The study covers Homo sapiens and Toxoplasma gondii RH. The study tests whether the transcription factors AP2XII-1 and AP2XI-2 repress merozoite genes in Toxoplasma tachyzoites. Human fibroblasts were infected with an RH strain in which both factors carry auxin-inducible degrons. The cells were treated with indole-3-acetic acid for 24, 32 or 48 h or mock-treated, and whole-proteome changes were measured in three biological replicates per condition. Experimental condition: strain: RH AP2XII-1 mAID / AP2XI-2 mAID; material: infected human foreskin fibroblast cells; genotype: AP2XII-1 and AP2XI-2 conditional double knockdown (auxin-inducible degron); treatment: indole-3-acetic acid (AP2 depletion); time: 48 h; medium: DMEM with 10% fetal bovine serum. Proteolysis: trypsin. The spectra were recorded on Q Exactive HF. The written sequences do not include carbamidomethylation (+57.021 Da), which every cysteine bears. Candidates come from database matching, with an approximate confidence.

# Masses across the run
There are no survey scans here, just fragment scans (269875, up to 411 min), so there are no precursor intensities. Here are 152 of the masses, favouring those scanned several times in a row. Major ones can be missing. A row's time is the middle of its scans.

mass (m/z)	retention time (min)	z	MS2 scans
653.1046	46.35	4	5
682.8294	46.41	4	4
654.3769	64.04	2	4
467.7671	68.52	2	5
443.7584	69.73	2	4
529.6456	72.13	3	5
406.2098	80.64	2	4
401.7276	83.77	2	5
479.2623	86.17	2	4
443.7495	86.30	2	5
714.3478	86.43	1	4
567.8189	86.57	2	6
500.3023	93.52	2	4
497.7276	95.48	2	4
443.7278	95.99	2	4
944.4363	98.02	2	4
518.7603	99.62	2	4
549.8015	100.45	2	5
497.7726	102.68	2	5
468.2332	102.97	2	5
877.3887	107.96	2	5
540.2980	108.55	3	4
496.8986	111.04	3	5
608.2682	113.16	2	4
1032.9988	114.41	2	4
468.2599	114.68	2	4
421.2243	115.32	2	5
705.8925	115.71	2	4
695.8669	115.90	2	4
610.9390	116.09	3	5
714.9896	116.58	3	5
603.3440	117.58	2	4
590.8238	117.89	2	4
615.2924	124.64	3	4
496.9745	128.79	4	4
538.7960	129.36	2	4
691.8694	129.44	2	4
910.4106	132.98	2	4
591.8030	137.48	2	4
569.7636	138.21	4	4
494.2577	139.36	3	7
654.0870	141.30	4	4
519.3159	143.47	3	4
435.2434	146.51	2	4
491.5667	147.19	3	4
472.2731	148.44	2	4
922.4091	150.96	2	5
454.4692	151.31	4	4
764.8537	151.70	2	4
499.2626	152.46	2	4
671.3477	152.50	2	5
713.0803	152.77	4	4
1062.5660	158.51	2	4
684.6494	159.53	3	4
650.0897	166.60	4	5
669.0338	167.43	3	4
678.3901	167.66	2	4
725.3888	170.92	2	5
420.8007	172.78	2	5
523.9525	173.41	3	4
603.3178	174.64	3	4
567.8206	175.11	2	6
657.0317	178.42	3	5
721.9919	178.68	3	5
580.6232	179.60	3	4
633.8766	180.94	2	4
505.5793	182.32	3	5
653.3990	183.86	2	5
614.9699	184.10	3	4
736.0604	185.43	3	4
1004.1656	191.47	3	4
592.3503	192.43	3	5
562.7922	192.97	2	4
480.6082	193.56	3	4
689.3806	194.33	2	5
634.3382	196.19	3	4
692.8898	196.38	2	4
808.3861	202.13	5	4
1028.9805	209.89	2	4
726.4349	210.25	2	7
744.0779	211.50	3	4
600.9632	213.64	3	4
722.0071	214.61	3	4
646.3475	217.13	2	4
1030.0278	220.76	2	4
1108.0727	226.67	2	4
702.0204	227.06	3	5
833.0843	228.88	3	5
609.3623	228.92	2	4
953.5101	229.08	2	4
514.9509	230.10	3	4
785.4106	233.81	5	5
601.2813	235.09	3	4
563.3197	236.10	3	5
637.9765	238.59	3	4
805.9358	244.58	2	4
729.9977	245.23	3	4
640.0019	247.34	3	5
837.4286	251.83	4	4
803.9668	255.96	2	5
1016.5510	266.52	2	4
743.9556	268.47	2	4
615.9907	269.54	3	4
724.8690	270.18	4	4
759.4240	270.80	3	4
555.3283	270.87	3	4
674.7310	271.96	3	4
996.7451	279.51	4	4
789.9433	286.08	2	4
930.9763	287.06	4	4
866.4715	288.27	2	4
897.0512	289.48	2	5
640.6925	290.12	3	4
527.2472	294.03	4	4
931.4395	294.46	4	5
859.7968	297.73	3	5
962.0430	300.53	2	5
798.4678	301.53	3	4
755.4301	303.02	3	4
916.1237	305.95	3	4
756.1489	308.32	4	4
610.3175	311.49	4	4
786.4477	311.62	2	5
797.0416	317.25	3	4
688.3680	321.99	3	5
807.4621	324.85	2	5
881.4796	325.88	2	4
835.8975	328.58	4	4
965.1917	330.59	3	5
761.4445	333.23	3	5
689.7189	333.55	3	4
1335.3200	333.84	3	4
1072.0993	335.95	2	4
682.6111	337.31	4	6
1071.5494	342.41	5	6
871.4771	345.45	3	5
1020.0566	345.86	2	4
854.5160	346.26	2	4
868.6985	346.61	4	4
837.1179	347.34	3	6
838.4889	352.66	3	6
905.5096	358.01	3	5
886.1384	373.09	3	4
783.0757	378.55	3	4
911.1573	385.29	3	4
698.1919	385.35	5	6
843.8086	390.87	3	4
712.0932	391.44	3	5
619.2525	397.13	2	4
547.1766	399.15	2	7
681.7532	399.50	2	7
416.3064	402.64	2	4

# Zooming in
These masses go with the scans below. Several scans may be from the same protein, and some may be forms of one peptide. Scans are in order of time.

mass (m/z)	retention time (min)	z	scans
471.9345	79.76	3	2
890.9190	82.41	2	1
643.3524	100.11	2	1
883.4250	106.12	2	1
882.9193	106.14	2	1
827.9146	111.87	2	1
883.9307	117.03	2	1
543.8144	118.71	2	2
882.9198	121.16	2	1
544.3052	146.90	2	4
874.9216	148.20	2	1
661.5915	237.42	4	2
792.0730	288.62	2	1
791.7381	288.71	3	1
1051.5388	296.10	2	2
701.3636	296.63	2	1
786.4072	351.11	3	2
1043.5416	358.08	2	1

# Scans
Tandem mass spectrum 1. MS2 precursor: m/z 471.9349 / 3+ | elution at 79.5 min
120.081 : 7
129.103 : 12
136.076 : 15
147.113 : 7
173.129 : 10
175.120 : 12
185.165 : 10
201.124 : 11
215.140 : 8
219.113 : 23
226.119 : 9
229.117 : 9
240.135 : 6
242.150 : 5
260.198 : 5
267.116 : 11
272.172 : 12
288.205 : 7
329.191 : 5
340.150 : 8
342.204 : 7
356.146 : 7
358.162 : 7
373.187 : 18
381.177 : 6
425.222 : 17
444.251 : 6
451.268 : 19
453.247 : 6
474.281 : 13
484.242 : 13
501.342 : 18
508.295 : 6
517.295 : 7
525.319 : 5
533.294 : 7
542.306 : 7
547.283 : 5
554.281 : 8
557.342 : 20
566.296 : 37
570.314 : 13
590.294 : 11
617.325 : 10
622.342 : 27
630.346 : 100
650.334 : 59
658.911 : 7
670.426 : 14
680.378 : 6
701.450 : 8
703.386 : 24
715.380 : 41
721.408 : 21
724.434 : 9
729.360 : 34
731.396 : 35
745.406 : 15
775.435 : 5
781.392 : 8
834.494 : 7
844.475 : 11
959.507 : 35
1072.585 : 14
Peak annotations: 129.103 (y1-H2O), 147.113 (y1), 185.165 (a2), 340.150 (internal ELD-H2O), 342.204 (b3), 356.146 (internal PEE), 358.162 (internal ELD), 484.242 (internal PEEK), 533.294 (y4), 570.314 (b5), 630.346 (y5), 731.396 (y6), 844.475 (y7), 959.507 (y8), 1072.585 (y9)
Assignment: IVELDLTPEEKK 99%

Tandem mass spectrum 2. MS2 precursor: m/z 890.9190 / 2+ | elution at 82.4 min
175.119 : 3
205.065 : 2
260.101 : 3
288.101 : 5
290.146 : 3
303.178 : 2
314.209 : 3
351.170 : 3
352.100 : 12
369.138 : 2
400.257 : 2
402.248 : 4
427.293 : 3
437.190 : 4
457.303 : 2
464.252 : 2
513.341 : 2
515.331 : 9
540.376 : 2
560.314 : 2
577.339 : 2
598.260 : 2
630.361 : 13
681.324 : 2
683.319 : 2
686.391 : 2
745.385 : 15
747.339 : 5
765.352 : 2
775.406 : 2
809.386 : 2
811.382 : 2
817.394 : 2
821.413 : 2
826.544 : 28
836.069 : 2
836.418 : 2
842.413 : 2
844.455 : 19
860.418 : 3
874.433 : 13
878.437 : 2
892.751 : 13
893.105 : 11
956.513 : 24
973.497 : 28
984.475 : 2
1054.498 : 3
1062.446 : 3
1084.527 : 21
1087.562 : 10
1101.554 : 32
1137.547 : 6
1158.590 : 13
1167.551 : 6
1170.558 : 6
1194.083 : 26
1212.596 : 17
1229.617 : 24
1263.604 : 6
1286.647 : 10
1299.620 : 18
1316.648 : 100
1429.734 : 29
Peak annotations: 175.119 (y1), 205.065 (b2), 288.101 (b3-CH4SO), 303.178 (y2), 352.100 (b3), 402.248 (y3), 515.331 (y4), 630.361 (y5), 745.385 (y6), 817.394 (y14++), 844.455 (y7), 973.497 (y8), 1084.527 (y9-NH3), 1101.554 (y9), 1212.596 (y10-NH3), 1229.617 (y10), 1299.620 (y11-NH3), 1316.648 (y11), 1429.734 (y12)
Assignment: M[Oxidation]GM[Oxidation]ISQQEVDDIVQR 99%

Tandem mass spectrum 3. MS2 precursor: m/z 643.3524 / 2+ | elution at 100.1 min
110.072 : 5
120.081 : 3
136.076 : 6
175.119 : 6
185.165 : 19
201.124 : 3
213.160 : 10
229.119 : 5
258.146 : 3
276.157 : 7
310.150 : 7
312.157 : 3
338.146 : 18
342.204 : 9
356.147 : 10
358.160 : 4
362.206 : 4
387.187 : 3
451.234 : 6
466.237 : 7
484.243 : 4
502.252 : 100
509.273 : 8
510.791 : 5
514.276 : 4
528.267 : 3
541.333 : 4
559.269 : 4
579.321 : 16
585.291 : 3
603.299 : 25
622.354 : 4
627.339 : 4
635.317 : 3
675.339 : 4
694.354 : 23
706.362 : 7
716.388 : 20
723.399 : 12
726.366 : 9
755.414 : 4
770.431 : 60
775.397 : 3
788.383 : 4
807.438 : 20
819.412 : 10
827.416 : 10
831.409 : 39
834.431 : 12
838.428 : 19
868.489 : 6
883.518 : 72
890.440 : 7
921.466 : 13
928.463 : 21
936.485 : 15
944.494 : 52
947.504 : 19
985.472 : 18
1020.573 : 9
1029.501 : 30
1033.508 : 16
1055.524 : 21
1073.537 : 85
Against scan 1, this peptide measures about 128.09 Da lighter. The peaks in common include scan 1's b3. Shifted by that mass: scan 1's y5 to 502.252 (y4 here), y6 to 603.299 (y5 here), y7 to 716.388 (y6 here), y8 to 831.409 (y7 here), y9 to 944.494 (y8 here).
Peak annotations: 185.165 (a2), 201.124 (internal VE-CO), 213.160 (b2), 229.119 (internal VE), 258.146 (y2-H2O), 276.157 (y2), 342.204 (b3), 356.147 (internal PEE), 358.160 (internal ELD), 387.187 (y3-H2O), 484.243 (y4-H2O), 502.252 (y4), 528.267 (y9-H2O++), 585.291 (y5-H2O), 603.299 (y5), 716.388 (y6), 831.409 (y7), 944.494 (y8), 1055.524 (y9-H2O), 1073.537 (y9)
Assignment: IVELDLTPEEK 99%

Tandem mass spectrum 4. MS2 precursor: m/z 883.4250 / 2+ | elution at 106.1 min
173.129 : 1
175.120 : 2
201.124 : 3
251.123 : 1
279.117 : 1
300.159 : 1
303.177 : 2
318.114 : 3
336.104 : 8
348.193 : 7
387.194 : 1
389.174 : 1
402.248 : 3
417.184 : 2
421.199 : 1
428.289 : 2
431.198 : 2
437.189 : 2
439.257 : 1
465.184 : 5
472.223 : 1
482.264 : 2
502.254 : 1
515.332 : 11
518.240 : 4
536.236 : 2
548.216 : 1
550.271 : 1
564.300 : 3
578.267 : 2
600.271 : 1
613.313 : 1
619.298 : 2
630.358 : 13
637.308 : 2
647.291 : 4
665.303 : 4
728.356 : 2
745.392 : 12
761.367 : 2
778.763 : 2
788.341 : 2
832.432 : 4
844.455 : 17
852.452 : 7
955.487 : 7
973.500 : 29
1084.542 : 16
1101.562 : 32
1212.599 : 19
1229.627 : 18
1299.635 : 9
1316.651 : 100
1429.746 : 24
Peak annotations: 173.129 (internal IS-CO), 175.120 (y1), 201.124 (internal IS), 303.177 (y2), 336.104 (b3), 402.248 (y3), 472.223 (b5-CH4SO), 515.332 (y4), 630.358 (y5), 728.356 (y6-NH3), 745.392 (y6), 844.455 (y7), 955.487 (y8-H2O), 973.500 (y8), 1084.542 (y9-NH3), 1101.562 (y9), 1212.599 (y10-NH3), 1229.627 (y10), 1299.635 (y11-NH3), 1316.651 (y11), 1429.746 (y12)
Assignment: MGM[Oxidation]ISQQEVDDIVQR at M+1 60%; else M[Oxidation]GMISQQEVDDIVQR at M+1 35%
The peaks do not settle the modification site.

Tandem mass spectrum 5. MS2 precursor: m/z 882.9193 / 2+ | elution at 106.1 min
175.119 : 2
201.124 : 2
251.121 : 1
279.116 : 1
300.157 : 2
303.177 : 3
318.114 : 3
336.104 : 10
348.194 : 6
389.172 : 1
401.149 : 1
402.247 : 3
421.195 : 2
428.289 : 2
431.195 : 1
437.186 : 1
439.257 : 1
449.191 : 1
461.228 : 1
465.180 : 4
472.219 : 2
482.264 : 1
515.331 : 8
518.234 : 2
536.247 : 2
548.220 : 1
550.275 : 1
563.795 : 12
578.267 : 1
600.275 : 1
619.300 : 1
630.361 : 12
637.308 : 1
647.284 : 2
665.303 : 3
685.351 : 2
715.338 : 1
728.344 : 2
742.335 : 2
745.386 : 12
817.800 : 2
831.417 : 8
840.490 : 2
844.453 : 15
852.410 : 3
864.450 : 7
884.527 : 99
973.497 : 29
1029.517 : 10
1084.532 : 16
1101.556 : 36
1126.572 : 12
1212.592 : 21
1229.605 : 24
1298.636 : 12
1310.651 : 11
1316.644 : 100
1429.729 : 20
Compared with scan 2, the neutral mass is about 16.00 Da lighter. The peaks in common include that scan's y5, y6, y7, y8, y9, y10, y11 and y12. Moved by the same mass: scan 2's b3 to 336.104.
Peak annotations: 175.119 (y1), 201.124 (internal IS), 303.177 (y2), 336.104 (b3), 402.247 (y3), 421.195 (a4), 449.191 (b4), 515.331 (y4), 630.361 (y5), 728.344 (b7-CH4SO), 745.386 (y6), 844.453 (y7), 973.497 (y8), 1084.532 (y9-NH3), 1101.556 (y9), 1212.592 (y10-NH3), 1229.605 (y10), 1298.636 (y11-H2O), 1316.644 (y11), 1429.729 (y12)
Assignment: MGM[Oxidation]ISQQEVDDIVQR 70%; else M[Oxidation]GMISQQEVDDIVQR 30%
The peaks do not settle the modification site.

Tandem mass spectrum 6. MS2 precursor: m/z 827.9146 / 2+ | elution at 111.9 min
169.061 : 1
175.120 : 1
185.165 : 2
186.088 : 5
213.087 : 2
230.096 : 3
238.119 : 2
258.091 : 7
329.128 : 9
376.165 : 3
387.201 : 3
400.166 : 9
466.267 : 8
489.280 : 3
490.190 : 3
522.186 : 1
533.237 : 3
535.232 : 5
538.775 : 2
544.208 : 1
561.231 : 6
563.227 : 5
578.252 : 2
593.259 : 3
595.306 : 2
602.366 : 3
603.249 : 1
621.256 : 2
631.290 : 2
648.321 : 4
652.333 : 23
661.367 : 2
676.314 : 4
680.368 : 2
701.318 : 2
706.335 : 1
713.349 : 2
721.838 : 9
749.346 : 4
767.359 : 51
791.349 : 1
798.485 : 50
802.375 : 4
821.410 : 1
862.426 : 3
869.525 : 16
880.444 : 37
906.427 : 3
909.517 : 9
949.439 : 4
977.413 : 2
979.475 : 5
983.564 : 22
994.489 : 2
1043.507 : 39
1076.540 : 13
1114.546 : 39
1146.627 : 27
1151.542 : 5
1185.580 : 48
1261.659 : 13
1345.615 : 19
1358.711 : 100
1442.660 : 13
Peak annotations: 185.165 (a2), 230.096 (internal PC-CO), 258.091 (internal PC), 329.128 (internal PCA), 400.166 (internal PCAA), 466.267 (y4), 563.227 (internal PCAAY), 595.306 (y5), 652.333 (y6), 676.314 (internal PCAAYL), 721.838 (y13++), 749.346 (y7-H2O), 767.359 (y7), 862.426 (y8-H2O), 880.444 (y8), 1043.507 (y9), 1114.546 (y10), 1185.580 (y11), 1345.615 (y12), 1442.660 (y13)
Assignment: VLPCAAYLN[Deamidated]GEYGVK 99%

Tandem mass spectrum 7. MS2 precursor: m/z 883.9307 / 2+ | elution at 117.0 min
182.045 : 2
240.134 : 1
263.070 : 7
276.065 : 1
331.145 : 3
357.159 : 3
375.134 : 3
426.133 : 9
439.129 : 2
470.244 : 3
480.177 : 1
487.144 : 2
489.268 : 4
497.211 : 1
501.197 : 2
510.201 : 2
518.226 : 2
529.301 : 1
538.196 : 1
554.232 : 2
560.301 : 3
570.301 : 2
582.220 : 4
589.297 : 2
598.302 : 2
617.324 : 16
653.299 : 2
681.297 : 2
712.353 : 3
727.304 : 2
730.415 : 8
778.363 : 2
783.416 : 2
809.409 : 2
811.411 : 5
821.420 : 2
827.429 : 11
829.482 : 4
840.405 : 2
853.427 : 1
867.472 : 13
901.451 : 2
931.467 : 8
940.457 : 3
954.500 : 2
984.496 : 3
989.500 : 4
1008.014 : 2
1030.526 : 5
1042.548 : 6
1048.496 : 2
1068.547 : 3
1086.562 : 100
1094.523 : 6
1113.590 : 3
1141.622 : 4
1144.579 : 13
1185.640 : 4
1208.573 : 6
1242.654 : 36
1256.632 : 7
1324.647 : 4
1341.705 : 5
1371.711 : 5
Peak annotations: 263.070 (b2), 357.159 (internal VPC), 426.133 (b3), 470.244 (internal PCVI), 489.268 (y5), 518.226 (b5-CH4SO), 554.232 (a5), 560.301 (y6), 582.220 (b5), 598.302 (internal PCVIGA), 617.324 (y7), 653.299 (a6), 681.297 (b6), 730.415 (y8), 829.482 (y9), 989.500 (y10), 1068.547 (y11-H2O), 1086.562 (y11), 1185.640 (y12), 1242.654 (y13), 1341.705 (y14)
Assignment: DM[Oxidation]YVGVPCVIGAGGVEK 99%
Likely co-fragmented peptide: VCDYVSATIGSQIDVSKPSNPDAVK, 3+, precursor 884.11. Ions: 375.134 (b3), 529.301 (y5), 538.196 (b4), 827.429 (y8), 1042.548 (y10), 1141.622 (y11)

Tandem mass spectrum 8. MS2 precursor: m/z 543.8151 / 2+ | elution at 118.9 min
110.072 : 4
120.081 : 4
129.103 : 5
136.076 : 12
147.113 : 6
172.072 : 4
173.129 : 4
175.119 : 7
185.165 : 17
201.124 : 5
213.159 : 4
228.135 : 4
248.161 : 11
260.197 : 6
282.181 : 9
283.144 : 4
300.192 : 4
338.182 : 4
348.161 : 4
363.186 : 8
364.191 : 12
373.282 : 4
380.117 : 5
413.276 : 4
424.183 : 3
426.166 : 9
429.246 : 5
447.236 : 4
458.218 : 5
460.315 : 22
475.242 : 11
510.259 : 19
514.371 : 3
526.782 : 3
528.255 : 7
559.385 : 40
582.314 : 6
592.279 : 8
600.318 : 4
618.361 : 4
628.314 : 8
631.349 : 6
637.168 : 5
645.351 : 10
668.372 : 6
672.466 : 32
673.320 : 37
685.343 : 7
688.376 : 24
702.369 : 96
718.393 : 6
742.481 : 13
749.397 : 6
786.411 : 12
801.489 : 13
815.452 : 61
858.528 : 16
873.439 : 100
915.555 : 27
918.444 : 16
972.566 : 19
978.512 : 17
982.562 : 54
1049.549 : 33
Peak annotations: 129.103 (y1-H2O), 147.113 (y1), 172.072 (b2), 260.197 (y2), 373.282 (y3), 460.315 (y4), 559.385 (y5), 672.466 (y6), 858.528 (y8), 915.555 (y9), 972.566 (y10)
Assignment: NGGGEIVSLLK 99%

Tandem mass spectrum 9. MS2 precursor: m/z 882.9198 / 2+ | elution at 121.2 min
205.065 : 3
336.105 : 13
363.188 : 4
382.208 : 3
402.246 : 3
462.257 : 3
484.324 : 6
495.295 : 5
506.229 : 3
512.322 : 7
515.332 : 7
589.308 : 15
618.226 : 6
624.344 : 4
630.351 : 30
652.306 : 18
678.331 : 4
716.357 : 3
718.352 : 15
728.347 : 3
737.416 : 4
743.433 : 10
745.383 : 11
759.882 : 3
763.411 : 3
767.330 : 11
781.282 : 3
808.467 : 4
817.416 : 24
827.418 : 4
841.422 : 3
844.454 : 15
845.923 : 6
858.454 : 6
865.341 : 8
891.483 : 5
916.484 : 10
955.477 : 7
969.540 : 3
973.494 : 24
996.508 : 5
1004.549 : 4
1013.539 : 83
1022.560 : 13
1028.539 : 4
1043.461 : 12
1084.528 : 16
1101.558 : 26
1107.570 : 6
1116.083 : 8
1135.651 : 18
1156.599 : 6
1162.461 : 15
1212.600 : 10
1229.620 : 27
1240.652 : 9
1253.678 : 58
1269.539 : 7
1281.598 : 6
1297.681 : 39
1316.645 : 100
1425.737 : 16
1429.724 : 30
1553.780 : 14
Compared with scan 2, this peptide measures about 16.00 Da lighter. Shared peaks include scan 2's y5, y6, y7, y8, y9, y10, y11 and y12. Shifted by that mass: that scan's b3 to 336.105.
Peak annotations: 205.065 (b2), 336.105 (b3), 402.246 (y3), 515.332 (y4), 630.351 (y5), 745.383 (y6), 827.418 (y7-NH3), 844.454 (y7), 955.477 (y8-H2O), 973.494 (y8), 1084.528 (y9-NH3), 1101.558 (y9), 1212.600 (y10-NH3), 1229.620 (y10), 1316.645 (y11), 1429.724 (y12)
Assignment: M[Oxidation]GMISQQEVDDIVQR 80%; else MGM[Oxidation]ISQQEVDDIVQR 20%
The peaks do not settle the modification site.
Likely co-fragmented peptide: KGVNLPGAAVDLPAVSEK, 2+, precursor 883.00. Ions: 363.188 (y3), 462.257 (y4), 512.322 (b5), 743.433 (y7), 808.467 (b9), 858.454 (y8), 1022.560 (b11), 1135.651 (b12), 1253.678 (y13)

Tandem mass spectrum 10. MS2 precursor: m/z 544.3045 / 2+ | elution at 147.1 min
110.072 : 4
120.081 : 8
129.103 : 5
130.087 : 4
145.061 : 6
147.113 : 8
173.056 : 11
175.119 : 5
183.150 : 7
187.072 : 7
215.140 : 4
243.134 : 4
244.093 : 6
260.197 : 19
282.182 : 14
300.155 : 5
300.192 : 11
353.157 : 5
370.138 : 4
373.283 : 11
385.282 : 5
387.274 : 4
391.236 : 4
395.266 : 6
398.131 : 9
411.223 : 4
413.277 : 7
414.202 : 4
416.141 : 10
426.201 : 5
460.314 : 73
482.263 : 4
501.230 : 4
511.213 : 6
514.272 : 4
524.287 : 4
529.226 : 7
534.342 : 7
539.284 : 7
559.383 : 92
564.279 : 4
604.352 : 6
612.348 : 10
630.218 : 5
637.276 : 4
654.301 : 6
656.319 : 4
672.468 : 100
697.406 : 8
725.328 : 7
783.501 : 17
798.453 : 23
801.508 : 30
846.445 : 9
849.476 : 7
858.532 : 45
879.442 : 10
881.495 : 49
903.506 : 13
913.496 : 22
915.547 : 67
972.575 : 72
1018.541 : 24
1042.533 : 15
Relative to scan 8, the neutral mass is about 0.98 Da heavier. The peaks in common include scan 8's y2, y3, y4, y5, y6, y8, y9 and y10. Shifted by that mass: scan 8's b2 to 173.056.
Peak annotations: 129.103 (y1-H2O), 130.087 (y1-NH3), 145.061 (a2), 147.113 (y1), 173.056 (b2), 187.072 (internal GE), 215.140 (internal EI-CO), 243.134 (internal EI), 244.093 (internal GGE), 260.197 (y2), 282.182 (internal IVS-H2O), 300.155 (internal GEI), 300.192 (internal IVS), 373.283 (y3), 398.131 (b5-H2O), 413.277 (internal IVSL), 416.141 (b5), 460.314 (y4), 501.230 (a6), 511.213 (b6-H2O), 529.226 (b6), 559.383 (y5), 672.468 (y6), 783.501 (y7-H2O), 801.508 (y7), 858.532 (y8), 915.547 (y9), 972.575 (y10)
Assignment: N[Deamidated]GGGEIVSLLK 99%

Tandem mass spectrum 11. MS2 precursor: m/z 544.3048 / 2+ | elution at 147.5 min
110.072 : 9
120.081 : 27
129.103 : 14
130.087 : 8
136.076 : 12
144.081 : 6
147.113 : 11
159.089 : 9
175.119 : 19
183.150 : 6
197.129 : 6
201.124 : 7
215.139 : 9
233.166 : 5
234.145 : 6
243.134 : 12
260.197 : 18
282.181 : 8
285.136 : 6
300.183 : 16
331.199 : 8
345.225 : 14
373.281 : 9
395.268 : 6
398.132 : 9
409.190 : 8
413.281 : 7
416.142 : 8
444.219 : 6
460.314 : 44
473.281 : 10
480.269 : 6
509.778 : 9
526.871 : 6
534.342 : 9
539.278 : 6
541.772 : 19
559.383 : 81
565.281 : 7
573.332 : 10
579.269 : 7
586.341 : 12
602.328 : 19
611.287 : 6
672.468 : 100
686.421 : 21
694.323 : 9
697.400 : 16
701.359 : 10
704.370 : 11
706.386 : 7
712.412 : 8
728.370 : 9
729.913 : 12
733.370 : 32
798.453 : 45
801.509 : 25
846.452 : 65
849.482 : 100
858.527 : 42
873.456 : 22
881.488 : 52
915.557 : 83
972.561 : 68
The same precursor as scan 10 and at about the same time. Recurring here: scan 10's y2, y3, y4, y5, y6, y7, y8 and y9.
Peak annotations: 129.103 (y1-H2O), 130.087 (y1-NH3), 147.113 (y1), 260.197 (y2), 373.281 (y3), 398.132 (b5-H2O), 416.142 (b5), 460.314 (y4), 559.383 (y5), 672.468 (y6), 801.509 (y7), 858.527 (y8), 915.557 (y9)
Assignment: N[Deamidated]GGGEIVSLLK 98%

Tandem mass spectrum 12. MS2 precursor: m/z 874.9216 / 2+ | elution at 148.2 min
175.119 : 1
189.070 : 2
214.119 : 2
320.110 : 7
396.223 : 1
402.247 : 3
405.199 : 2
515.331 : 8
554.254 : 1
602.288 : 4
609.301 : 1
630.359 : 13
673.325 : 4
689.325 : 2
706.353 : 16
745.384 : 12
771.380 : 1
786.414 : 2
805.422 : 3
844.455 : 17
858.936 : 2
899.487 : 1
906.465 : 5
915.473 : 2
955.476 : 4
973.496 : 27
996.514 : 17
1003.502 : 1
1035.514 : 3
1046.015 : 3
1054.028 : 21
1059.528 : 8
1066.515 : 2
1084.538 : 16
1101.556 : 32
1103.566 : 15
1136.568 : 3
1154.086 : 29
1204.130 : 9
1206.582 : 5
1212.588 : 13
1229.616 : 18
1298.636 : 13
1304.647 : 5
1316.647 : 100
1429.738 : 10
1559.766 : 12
Against scan 2, the neutral mass is about 31.99 Da lighter. Shared peaks include scan 2's y5, y6, y7, y8, y9, y10, y11 and y12. Moved by the same mass: scan 2's b3 to 320.110.
Peak annotations: 175.119 (y1), 189.070 (b2), 320.110 (b3), 402.247 (y3), 515.331 (y4), 630.359 (y5), 745.384 (y6), 844.455 (y7), 973.496 (y8), 1084.538 (y9-NH3), 1101.556 (y9), 1212.588 (y10-NH3), 1229.616 (y10), 1298.636 (y11-H2O), 1316.647 (y11), 1429.738 (y12)
Assignment: MGMISQQEVDDIVQR 99%
Likely co-fragmented peptide: VNVTVDYIRPASPATETVPAFSER, 3+, precursor 873.79. Ions: 214.119 (b2), 609.301 (y5), 706.353 (y6), 805.422 (y7), 906.465 (y8), 1035.514 (y9), 1136.568 (y10), 1304.647 (y12), 1559.766 (y15)

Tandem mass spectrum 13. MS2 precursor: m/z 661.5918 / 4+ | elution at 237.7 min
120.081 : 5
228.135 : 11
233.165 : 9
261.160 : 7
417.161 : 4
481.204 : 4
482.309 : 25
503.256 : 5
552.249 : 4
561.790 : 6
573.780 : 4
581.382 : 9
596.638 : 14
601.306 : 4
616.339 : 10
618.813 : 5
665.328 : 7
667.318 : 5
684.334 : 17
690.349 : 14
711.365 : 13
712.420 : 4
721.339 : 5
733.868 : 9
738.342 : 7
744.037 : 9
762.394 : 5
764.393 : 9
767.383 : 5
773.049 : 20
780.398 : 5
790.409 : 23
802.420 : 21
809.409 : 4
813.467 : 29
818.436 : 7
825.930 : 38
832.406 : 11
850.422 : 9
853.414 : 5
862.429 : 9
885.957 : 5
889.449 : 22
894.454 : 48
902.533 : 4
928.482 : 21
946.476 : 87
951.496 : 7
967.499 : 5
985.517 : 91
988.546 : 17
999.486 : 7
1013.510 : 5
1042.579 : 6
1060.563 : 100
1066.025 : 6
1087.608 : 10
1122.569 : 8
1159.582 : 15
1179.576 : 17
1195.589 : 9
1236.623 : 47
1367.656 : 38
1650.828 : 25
Peak annotations: 228.135 (b2), 417.161 (internal SVDD), 481.204 (internal DDIH), 482.309 (y4), 561.790 (y10++), 581.382 (y5), 596.638 (y17+++), 618.813 (y12++), 684.334 (y13++), 712.420 (y6), 721.339 (b21+++), 733.868 (y14++), 744.037 (y21+++), 773.049 (y22+++), 790.409 (y15++), 813.467 (y7), 825.930 (y16++), 885.957 (y17-NH3++), 894.454 (y17++), 928.482 (y8), 967.499 (y9-H2O), 985.517 (y9), 1066.025 (y20++), 1122.569 (y10), 1179.576 (y11), 1236.623 (y12), 1367.656 (y13), 1650.828 (y16)
Assignment: LNVSVDDIHALVMGGHGDTMVPLPR 99%
Likely co-fragmented peptide: FLLGSWLEQAR, 2+, precursor 660.36. Ions: 261.160 (b2), 503.256 (y4), 616.339 (y5), 802.420 (y6), 889.449 (y7), 946.476 (y8)

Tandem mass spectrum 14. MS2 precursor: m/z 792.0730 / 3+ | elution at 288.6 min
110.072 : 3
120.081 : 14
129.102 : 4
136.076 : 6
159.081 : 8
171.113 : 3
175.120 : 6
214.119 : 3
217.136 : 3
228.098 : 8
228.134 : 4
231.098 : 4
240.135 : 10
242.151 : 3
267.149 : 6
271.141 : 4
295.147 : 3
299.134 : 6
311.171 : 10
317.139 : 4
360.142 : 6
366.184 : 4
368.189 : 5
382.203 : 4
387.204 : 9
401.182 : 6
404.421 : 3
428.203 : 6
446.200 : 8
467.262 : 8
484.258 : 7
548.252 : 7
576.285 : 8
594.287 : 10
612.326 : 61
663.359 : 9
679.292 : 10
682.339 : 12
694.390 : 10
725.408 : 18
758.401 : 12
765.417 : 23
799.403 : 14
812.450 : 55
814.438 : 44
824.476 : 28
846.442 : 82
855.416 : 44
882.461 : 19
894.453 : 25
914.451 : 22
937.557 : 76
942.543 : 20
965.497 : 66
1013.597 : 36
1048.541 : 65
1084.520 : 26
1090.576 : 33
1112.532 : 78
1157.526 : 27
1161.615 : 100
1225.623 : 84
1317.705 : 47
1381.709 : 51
Peak annotations: 120.081 (immonium F), 136.076 (immonium Y), 175.120 (y1), 214.119 (internal AAA), 228.098 (b3-H2O), 228.134 (internal AGV), 240.135 (internal APA), 271.141 (internal AAAG), 299.134 (b4-H2O), 311.171 (internal APAA), 368.189 (internal PAAAG), 387.204 (internal FAPA), 446.200 (b5-H2O), 467.262 (internal PAAAGV), 548.252 (y9-NH3++), 694.390 (y5), 765.417 (y6), 814.438 (y16-CH4SO++), 846.442 (y16++), 894.453 (y7), 965.497 (y8), 1048.541 (y9-CH4SO), 1112.532 (y9), 1161.615 (y10-CH4SO), 1225.623 (y10), 1317.705 (y12-CH4SO), 1381.709 (y12)
Assignment: TGSAFFAPAAAGVLM[Oxidation]AEAYLKDR at M+1 90%

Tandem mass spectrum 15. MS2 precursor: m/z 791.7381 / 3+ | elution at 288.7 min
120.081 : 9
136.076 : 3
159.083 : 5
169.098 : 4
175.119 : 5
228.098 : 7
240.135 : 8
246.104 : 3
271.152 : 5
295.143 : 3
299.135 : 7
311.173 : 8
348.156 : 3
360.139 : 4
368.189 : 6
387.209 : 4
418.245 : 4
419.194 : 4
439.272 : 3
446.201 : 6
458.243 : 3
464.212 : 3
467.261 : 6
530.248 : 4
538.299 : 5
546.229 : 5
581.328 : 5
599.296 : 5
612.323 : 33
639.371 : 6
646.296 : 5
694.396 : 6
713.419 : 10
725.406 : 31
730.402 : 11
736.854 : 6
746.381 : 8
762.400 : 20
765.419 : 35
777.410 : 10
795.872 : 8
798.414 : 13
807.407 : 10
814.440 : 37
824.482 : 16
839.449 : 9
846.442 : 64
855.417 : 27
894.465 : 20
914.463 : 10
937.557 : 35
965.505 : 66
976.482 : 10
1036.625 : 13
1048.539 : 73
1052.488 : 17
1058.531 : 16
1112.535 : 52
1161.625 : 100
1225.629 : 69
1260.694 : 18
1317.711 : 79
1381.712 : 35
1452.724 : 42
Peak annotations: 120.081 (immonium F), 136.076 (immonium Y), 175.119 (y1), 228.098 (b3-H2O), 240.135 (internal APA), 246.104 (b3), 299.135 (b4-H2O), 311.173 (internal APAA), 368.189 (internal PAAAG), 418.245 (y3), 446.201 (b5-H2O), 464.212 (b5), 467.261 (internal PAAAGV), 694.396 (y5), 730.402 (y14-CH4SO++), 762.400 (y14++), 765.419 (y6), 814.440 (y16-CH4SO++), 846.442 (y16++), 894.465 (y7), 965.505 (y8), 1048.539 (y9-CH4SO), 1112.535 (y9), 1161.625 (y10-CH4SO), 1225.629 (y10), 1260.694 (y11-CH4SO), 1317.711 (y12-CH4SO), 1381.712 (y12), 1452.724 (y13)
Assignment: TGSAFFAPAAAGVLM[Oxidation]AEAYLKDR 99%

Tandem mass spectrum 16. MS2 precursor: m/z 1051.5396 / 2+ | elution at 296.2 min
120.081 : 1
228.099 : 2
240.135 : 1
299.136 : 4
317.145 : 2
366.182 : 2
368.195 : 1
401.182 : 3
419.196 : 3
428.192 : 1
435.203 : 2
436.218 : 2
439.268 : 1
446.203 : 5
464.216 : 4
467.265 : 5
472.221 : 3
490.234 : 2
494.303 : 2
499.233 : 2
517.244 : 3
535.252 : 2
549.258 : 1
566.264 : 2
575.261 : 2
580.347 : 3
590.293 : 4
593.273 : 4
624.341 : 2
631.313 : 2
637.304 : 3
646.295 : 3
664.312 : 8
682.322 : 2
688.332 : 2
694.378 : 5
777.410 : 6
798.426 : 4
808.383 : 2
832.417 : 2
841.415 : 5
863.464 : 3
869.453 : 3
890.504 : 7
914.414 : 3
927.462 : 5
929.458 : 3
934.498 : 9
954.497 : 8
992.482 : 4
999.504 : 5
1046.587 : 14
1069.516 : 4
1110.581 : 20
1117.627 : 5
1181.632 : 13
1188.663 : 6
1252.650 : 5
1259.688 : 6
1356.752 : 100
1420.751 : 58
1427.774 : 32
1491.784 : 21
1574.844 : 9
Relative to scan 15, the neutral mass is about 271.13 Da lighter. The peaks in common include that scan's b5. Moved by the same mass: scan 15's y6 to 494.303 (y4 here), y8 to 694.378 (y6 here), y9 to 841.415 (y7 here), y10 to 954.497 (y8 here), y12 to 1110.581 (y10 here).
Peak annotations: 120.081 (immonium F), 228.099 (b3-H2O), 240.135 (internal APA), 299.136 (b4-H2O), 317.145 (b4), 366.182 (internal AFF), 368.195 (internal PAAAG), 436.218 (a5), 446.203 (b5-H2O), 464.216 (b5), 467.265 (internal PAAAGV), 494.303 (y4), 593.273 (b6-H2O), 664.312 (b7-H2O), 682.322 (b7), 694.378 (y6), 777.410 (y7-CH4SO), 841.415 (y7), 890.504 (y8-CH4SO), 954.497 (y8), 992.482 (b11), 1046.587 (y10-CH4SO), 1110.581 (y10), 1117.627 (y11-CH4SO), 1181.632 (y11), 1188.663 (y12-CH4SO), 1252.650 (y12), 1356.752 (y14-CH4SO), 1420.751 (y14), 1491.784 (y15)
Assignment: TGSAFFAPAAAGVLM[Oxidation]AEAYLK 99%

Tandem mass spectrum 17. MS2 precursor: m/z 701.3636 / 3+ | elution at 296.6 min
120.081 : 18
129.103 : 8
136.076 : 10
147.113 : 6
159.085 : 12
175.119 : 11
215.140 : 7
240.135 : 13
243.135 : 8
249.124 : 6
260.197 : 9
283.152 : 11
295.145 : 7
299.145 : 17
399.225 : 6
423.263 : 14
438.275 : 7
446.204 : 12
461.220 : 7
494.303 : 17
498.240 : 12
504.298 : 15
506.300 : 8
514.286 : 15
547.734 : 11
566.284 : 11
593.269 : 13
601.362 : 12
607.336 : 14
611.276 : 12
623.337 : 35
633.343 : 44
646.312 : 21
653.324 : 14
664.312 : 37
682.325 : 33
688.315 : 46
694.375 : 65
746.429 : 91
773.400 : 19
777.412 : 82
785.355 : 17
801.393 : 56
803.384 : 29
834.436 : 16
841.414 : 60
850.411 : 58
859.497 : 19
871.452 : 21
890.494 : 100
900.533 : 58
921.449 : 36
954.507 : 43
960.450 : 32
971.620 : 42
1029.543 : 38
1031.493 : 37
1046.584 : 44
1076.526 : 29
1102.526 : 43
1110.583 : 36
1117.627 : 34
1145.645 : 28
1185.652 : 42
Same neutral mass as scan 16, in a different charge state and at about the same time. Shared peaks include scan 16's b7, y4, y6, y7, y8 and y10.
Peak annotations: 120.081 (immonium F), 129.103 (y1-H2O), 136.076 (immonium Y), 147.113 (y1), 240.135 (internal APA), 260.197 (y2), 423.263 (y3), 446.204 (b5-H2O), 494.303 (y4), 593.269 (b6-H2O), 611.276 (b6), 623.337 (y5), 664.312 (b7-H2O), 682.325 (b7), 694.375 (y6), 777.412 (y7-CH4SO), 841.414 (y7), 850.411 (b9), 921.449 (b10), 954.507 (y8), 1031.493 (b12-H2O), 1046.584 (y10-CH4SO), 1110.583 (y10), 1117.627 (y11-CH4SO)
Assignment: TGSAFFAPAAAGVLM[Oxidation]AEAYLK 99%

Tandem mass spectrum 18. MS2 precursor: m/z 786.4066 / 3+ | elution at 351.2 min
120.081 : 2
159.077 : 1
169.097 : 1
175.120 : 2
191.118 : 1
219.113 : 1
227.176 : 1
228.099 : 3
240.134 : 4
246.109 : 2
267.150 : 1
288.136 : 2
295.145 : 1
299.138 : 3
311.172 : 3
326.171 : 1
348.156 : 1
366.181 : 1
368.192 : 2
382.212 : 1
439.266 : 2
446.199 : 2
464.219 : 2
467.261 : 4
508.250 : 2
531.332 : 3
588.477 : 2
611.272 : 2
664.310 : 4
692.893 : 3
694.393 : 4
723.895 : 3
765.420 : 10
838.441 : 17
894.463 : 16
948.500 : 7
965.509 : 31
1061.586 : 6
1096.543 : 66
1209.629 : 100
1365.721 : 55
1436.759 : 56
Against scan 15, the neutral mass is about 15.99 Da lighter. Shared peaks include scan 15's b3, b5, y1, y5, y6, y7 and y8. Moved by the same mass, divided by the ion's charge: that scan's y9 to 1096.543, y10 to 1209.629, y12 to 1365.721, y13 to 1436.759, y16++ to 838.441.
Peak annotations: 120.081 (immonium F), 159.077 (b2), 169.097 (internal AP), 175.120 (y1), 191.118 (internal AF-CO), 219.113 (internal AF), 228.099 (b3-H2O), 240.134 (internal APA), 246.109 (b3), 267.150 (internal FF-CO), 295.145 (internal FF), 299.138 (b4-H2O), 311.172 (internal APAA), 366.181 (internal AFF), 368.192 (internal PAAAG), 446.199 (b5-H2O), 464.219 (b5), 467.261 (internal PAAAGV), 531.332 (y4), 611.272 (b6), 664.310 (b7-H2O), 694.393 (y5), 765.420 (y6), 838.441 (y16++), 894.463 (y7), 965.509 (y8), 1096.543 (y9), 1209.629 (y10), 1365.721 (y12), 1436.759 (y13)
Assignment: TGSAFFAPAAAGVLMAEAYLKDR 99%

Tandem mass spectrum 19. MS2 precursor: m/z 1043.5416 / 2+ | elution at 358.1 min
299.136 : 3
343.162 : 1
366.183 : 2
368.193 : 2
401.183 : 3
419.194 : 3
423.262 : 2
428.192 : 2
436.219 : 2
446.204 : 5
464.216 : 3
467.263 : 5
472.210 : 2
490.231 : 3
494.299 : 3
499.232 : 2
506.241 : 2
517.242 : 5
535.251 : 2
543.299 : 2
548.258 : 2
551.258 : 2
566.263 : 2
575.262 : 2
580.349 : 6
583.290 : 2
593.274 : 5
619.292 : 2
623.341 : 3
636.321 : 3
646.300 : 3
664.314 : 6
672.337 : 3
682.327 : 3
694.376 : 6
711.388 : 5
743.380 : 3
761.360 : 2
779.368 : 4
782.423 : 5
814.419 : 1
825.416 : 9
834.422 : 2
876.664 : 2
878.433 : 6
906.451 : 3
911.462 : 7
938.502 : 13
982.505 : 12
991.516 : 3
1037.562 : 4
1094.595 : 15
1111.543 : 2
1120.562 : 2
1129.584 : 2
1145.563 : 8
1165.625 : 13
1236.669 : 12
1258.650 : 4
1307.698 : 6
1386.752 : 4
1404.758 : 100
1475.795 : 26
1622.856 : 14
Compared with scan 16, this peptide measures about 16.00 Da lighter. The peaks in common include scan 16's b5, b7, y4 and y6. Moved by the same mass: that scan's y7 to 825.416, y8 to 938.502, y10 to 1094.595, y11 to 1165.625, y12 to 1236.669.
Peak annotations: 299.136 (b4-H2O), 366.183 (internal AFF), 368.193 (internal PAAAG), 423.262 (y3), 436.219 (a5), 446.204 (b5-H2O), 464.216 (b5), 467.263 (internal PAAAGV), 494.299 (y4), 593.274 (b6-H2O), 623.341 (y5), 664.314 (b7-H2O), 682.327 (b7), 694.376 (y6), 761.360 (b8-H2O), 779.368 (b8), 825.416 (y7), 938.502 (y8), 1037.562 (y9), 1094.595 (y10), 1165.625 (y11), 1236.669 (y12), 1307.698 (y13), 1386.752 (y14-H2O), 1404.758 (y14), 1475.795 (y15), 1622.856 (y16)
Assignment: TGSAFFAPAAAGVLMAEAYLK 99%

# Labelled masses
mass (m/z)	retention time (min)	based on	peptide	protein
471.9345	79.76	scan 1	IVELDLTPEEKK	L-lactate dehydrogenase (V4Z6Z1)
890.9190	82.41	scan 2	M[Oxidation]GM[Oxidation]ISQQEVDDIVQR	L-lactate dehydrogenase (V4Z6Z1)
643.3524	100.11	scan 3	IVELDLTPEEK	L-lactate dehydrogenase (V4Z6Z1)
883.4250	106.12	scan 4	MGM[Oxidation]ISQQEVDDIVQR at M+1 (site uncertain)	L-lactate dehydrogenase (V4Z6Z1)
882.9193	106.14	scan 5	MGM[Oxidation]ISQQEVDDIVQR (site uncertain)	L-lactate dehydrogenase (V4Z6Z1)
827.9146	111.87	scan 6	VLPCAAYLN[Deamidated]GEYGVK	L-lactate dehydrogenase (V4Z6Z1)
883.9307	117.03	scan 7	DM[Oxidation]YVGVPCVIGAGGVEK	L-lactate dehydrogenase (V4Z6Z1)
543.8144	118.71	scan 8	NGGGEIVSLLK	L-lactate dehydrogenase (V4Z6Z1)
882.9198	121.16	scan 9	M[Oxidation]GMISQQEVDDIVQR (site uncertain)	L-lactate dehydrogenase (V4Z6Z1)
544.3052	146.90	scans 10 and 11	N[Deamidated]GGGEIVSLLK	L-lactate dehydrogenase (V4Z6Z1)
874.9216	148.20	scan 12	MGMISQQEVDDIVQR	L-lactate dehydrogenase (V4Z6Z1)
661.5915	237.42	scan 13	LNVSVDDIHALVMGGHGDTMVPLPR	L-lactate dehydrogenase (V4Z6Z1)
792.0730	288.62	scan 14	TGSAFFAPAAAGVLM[Oxidation]AEAYLKDR at M+1	L-lactate dehydrogenase (V4Z6Z1)
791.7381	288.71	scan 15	TGSAFFAPAAAGVLM[Oxidation]AEAYLKDR	L-lactate dehydrogenase (V4Z6Z1)
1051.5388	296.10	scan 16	TGSAFFAPAAAGVLM[Oxidation]AEAYLK	L-lactate dehydrogenase (V4Z6Z1)
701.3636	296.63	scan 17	TGSAFFAPAAAGVLM[Oxidation]AEAYLK	L-lactate dehydrogenase (V4Z6Z1)
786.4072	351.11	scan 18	TGSAFFAPAAAGVLMAEAYLKDR	L-lactate dehydrogenase (V4Z6Z1)
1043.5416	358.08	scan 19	TGSAFFAPAAAGVLMAEAYLK	L-lactate dehydrogenase (V4Z6Z1)

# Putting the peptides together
- Scans 1, 2, 3, 4, 5, 6, 7, 8, 9, 10, 11, 12, 13, 14, 15, 16, 17, 18 and 19: 9 peptides of L-lactate dehydrogenase (TGVEG_318430, V4Z6Z1, Toxoplasma gondii). These scans cover residues 356-380, 395-409, 412-445 and 448-491 of its 511 residues.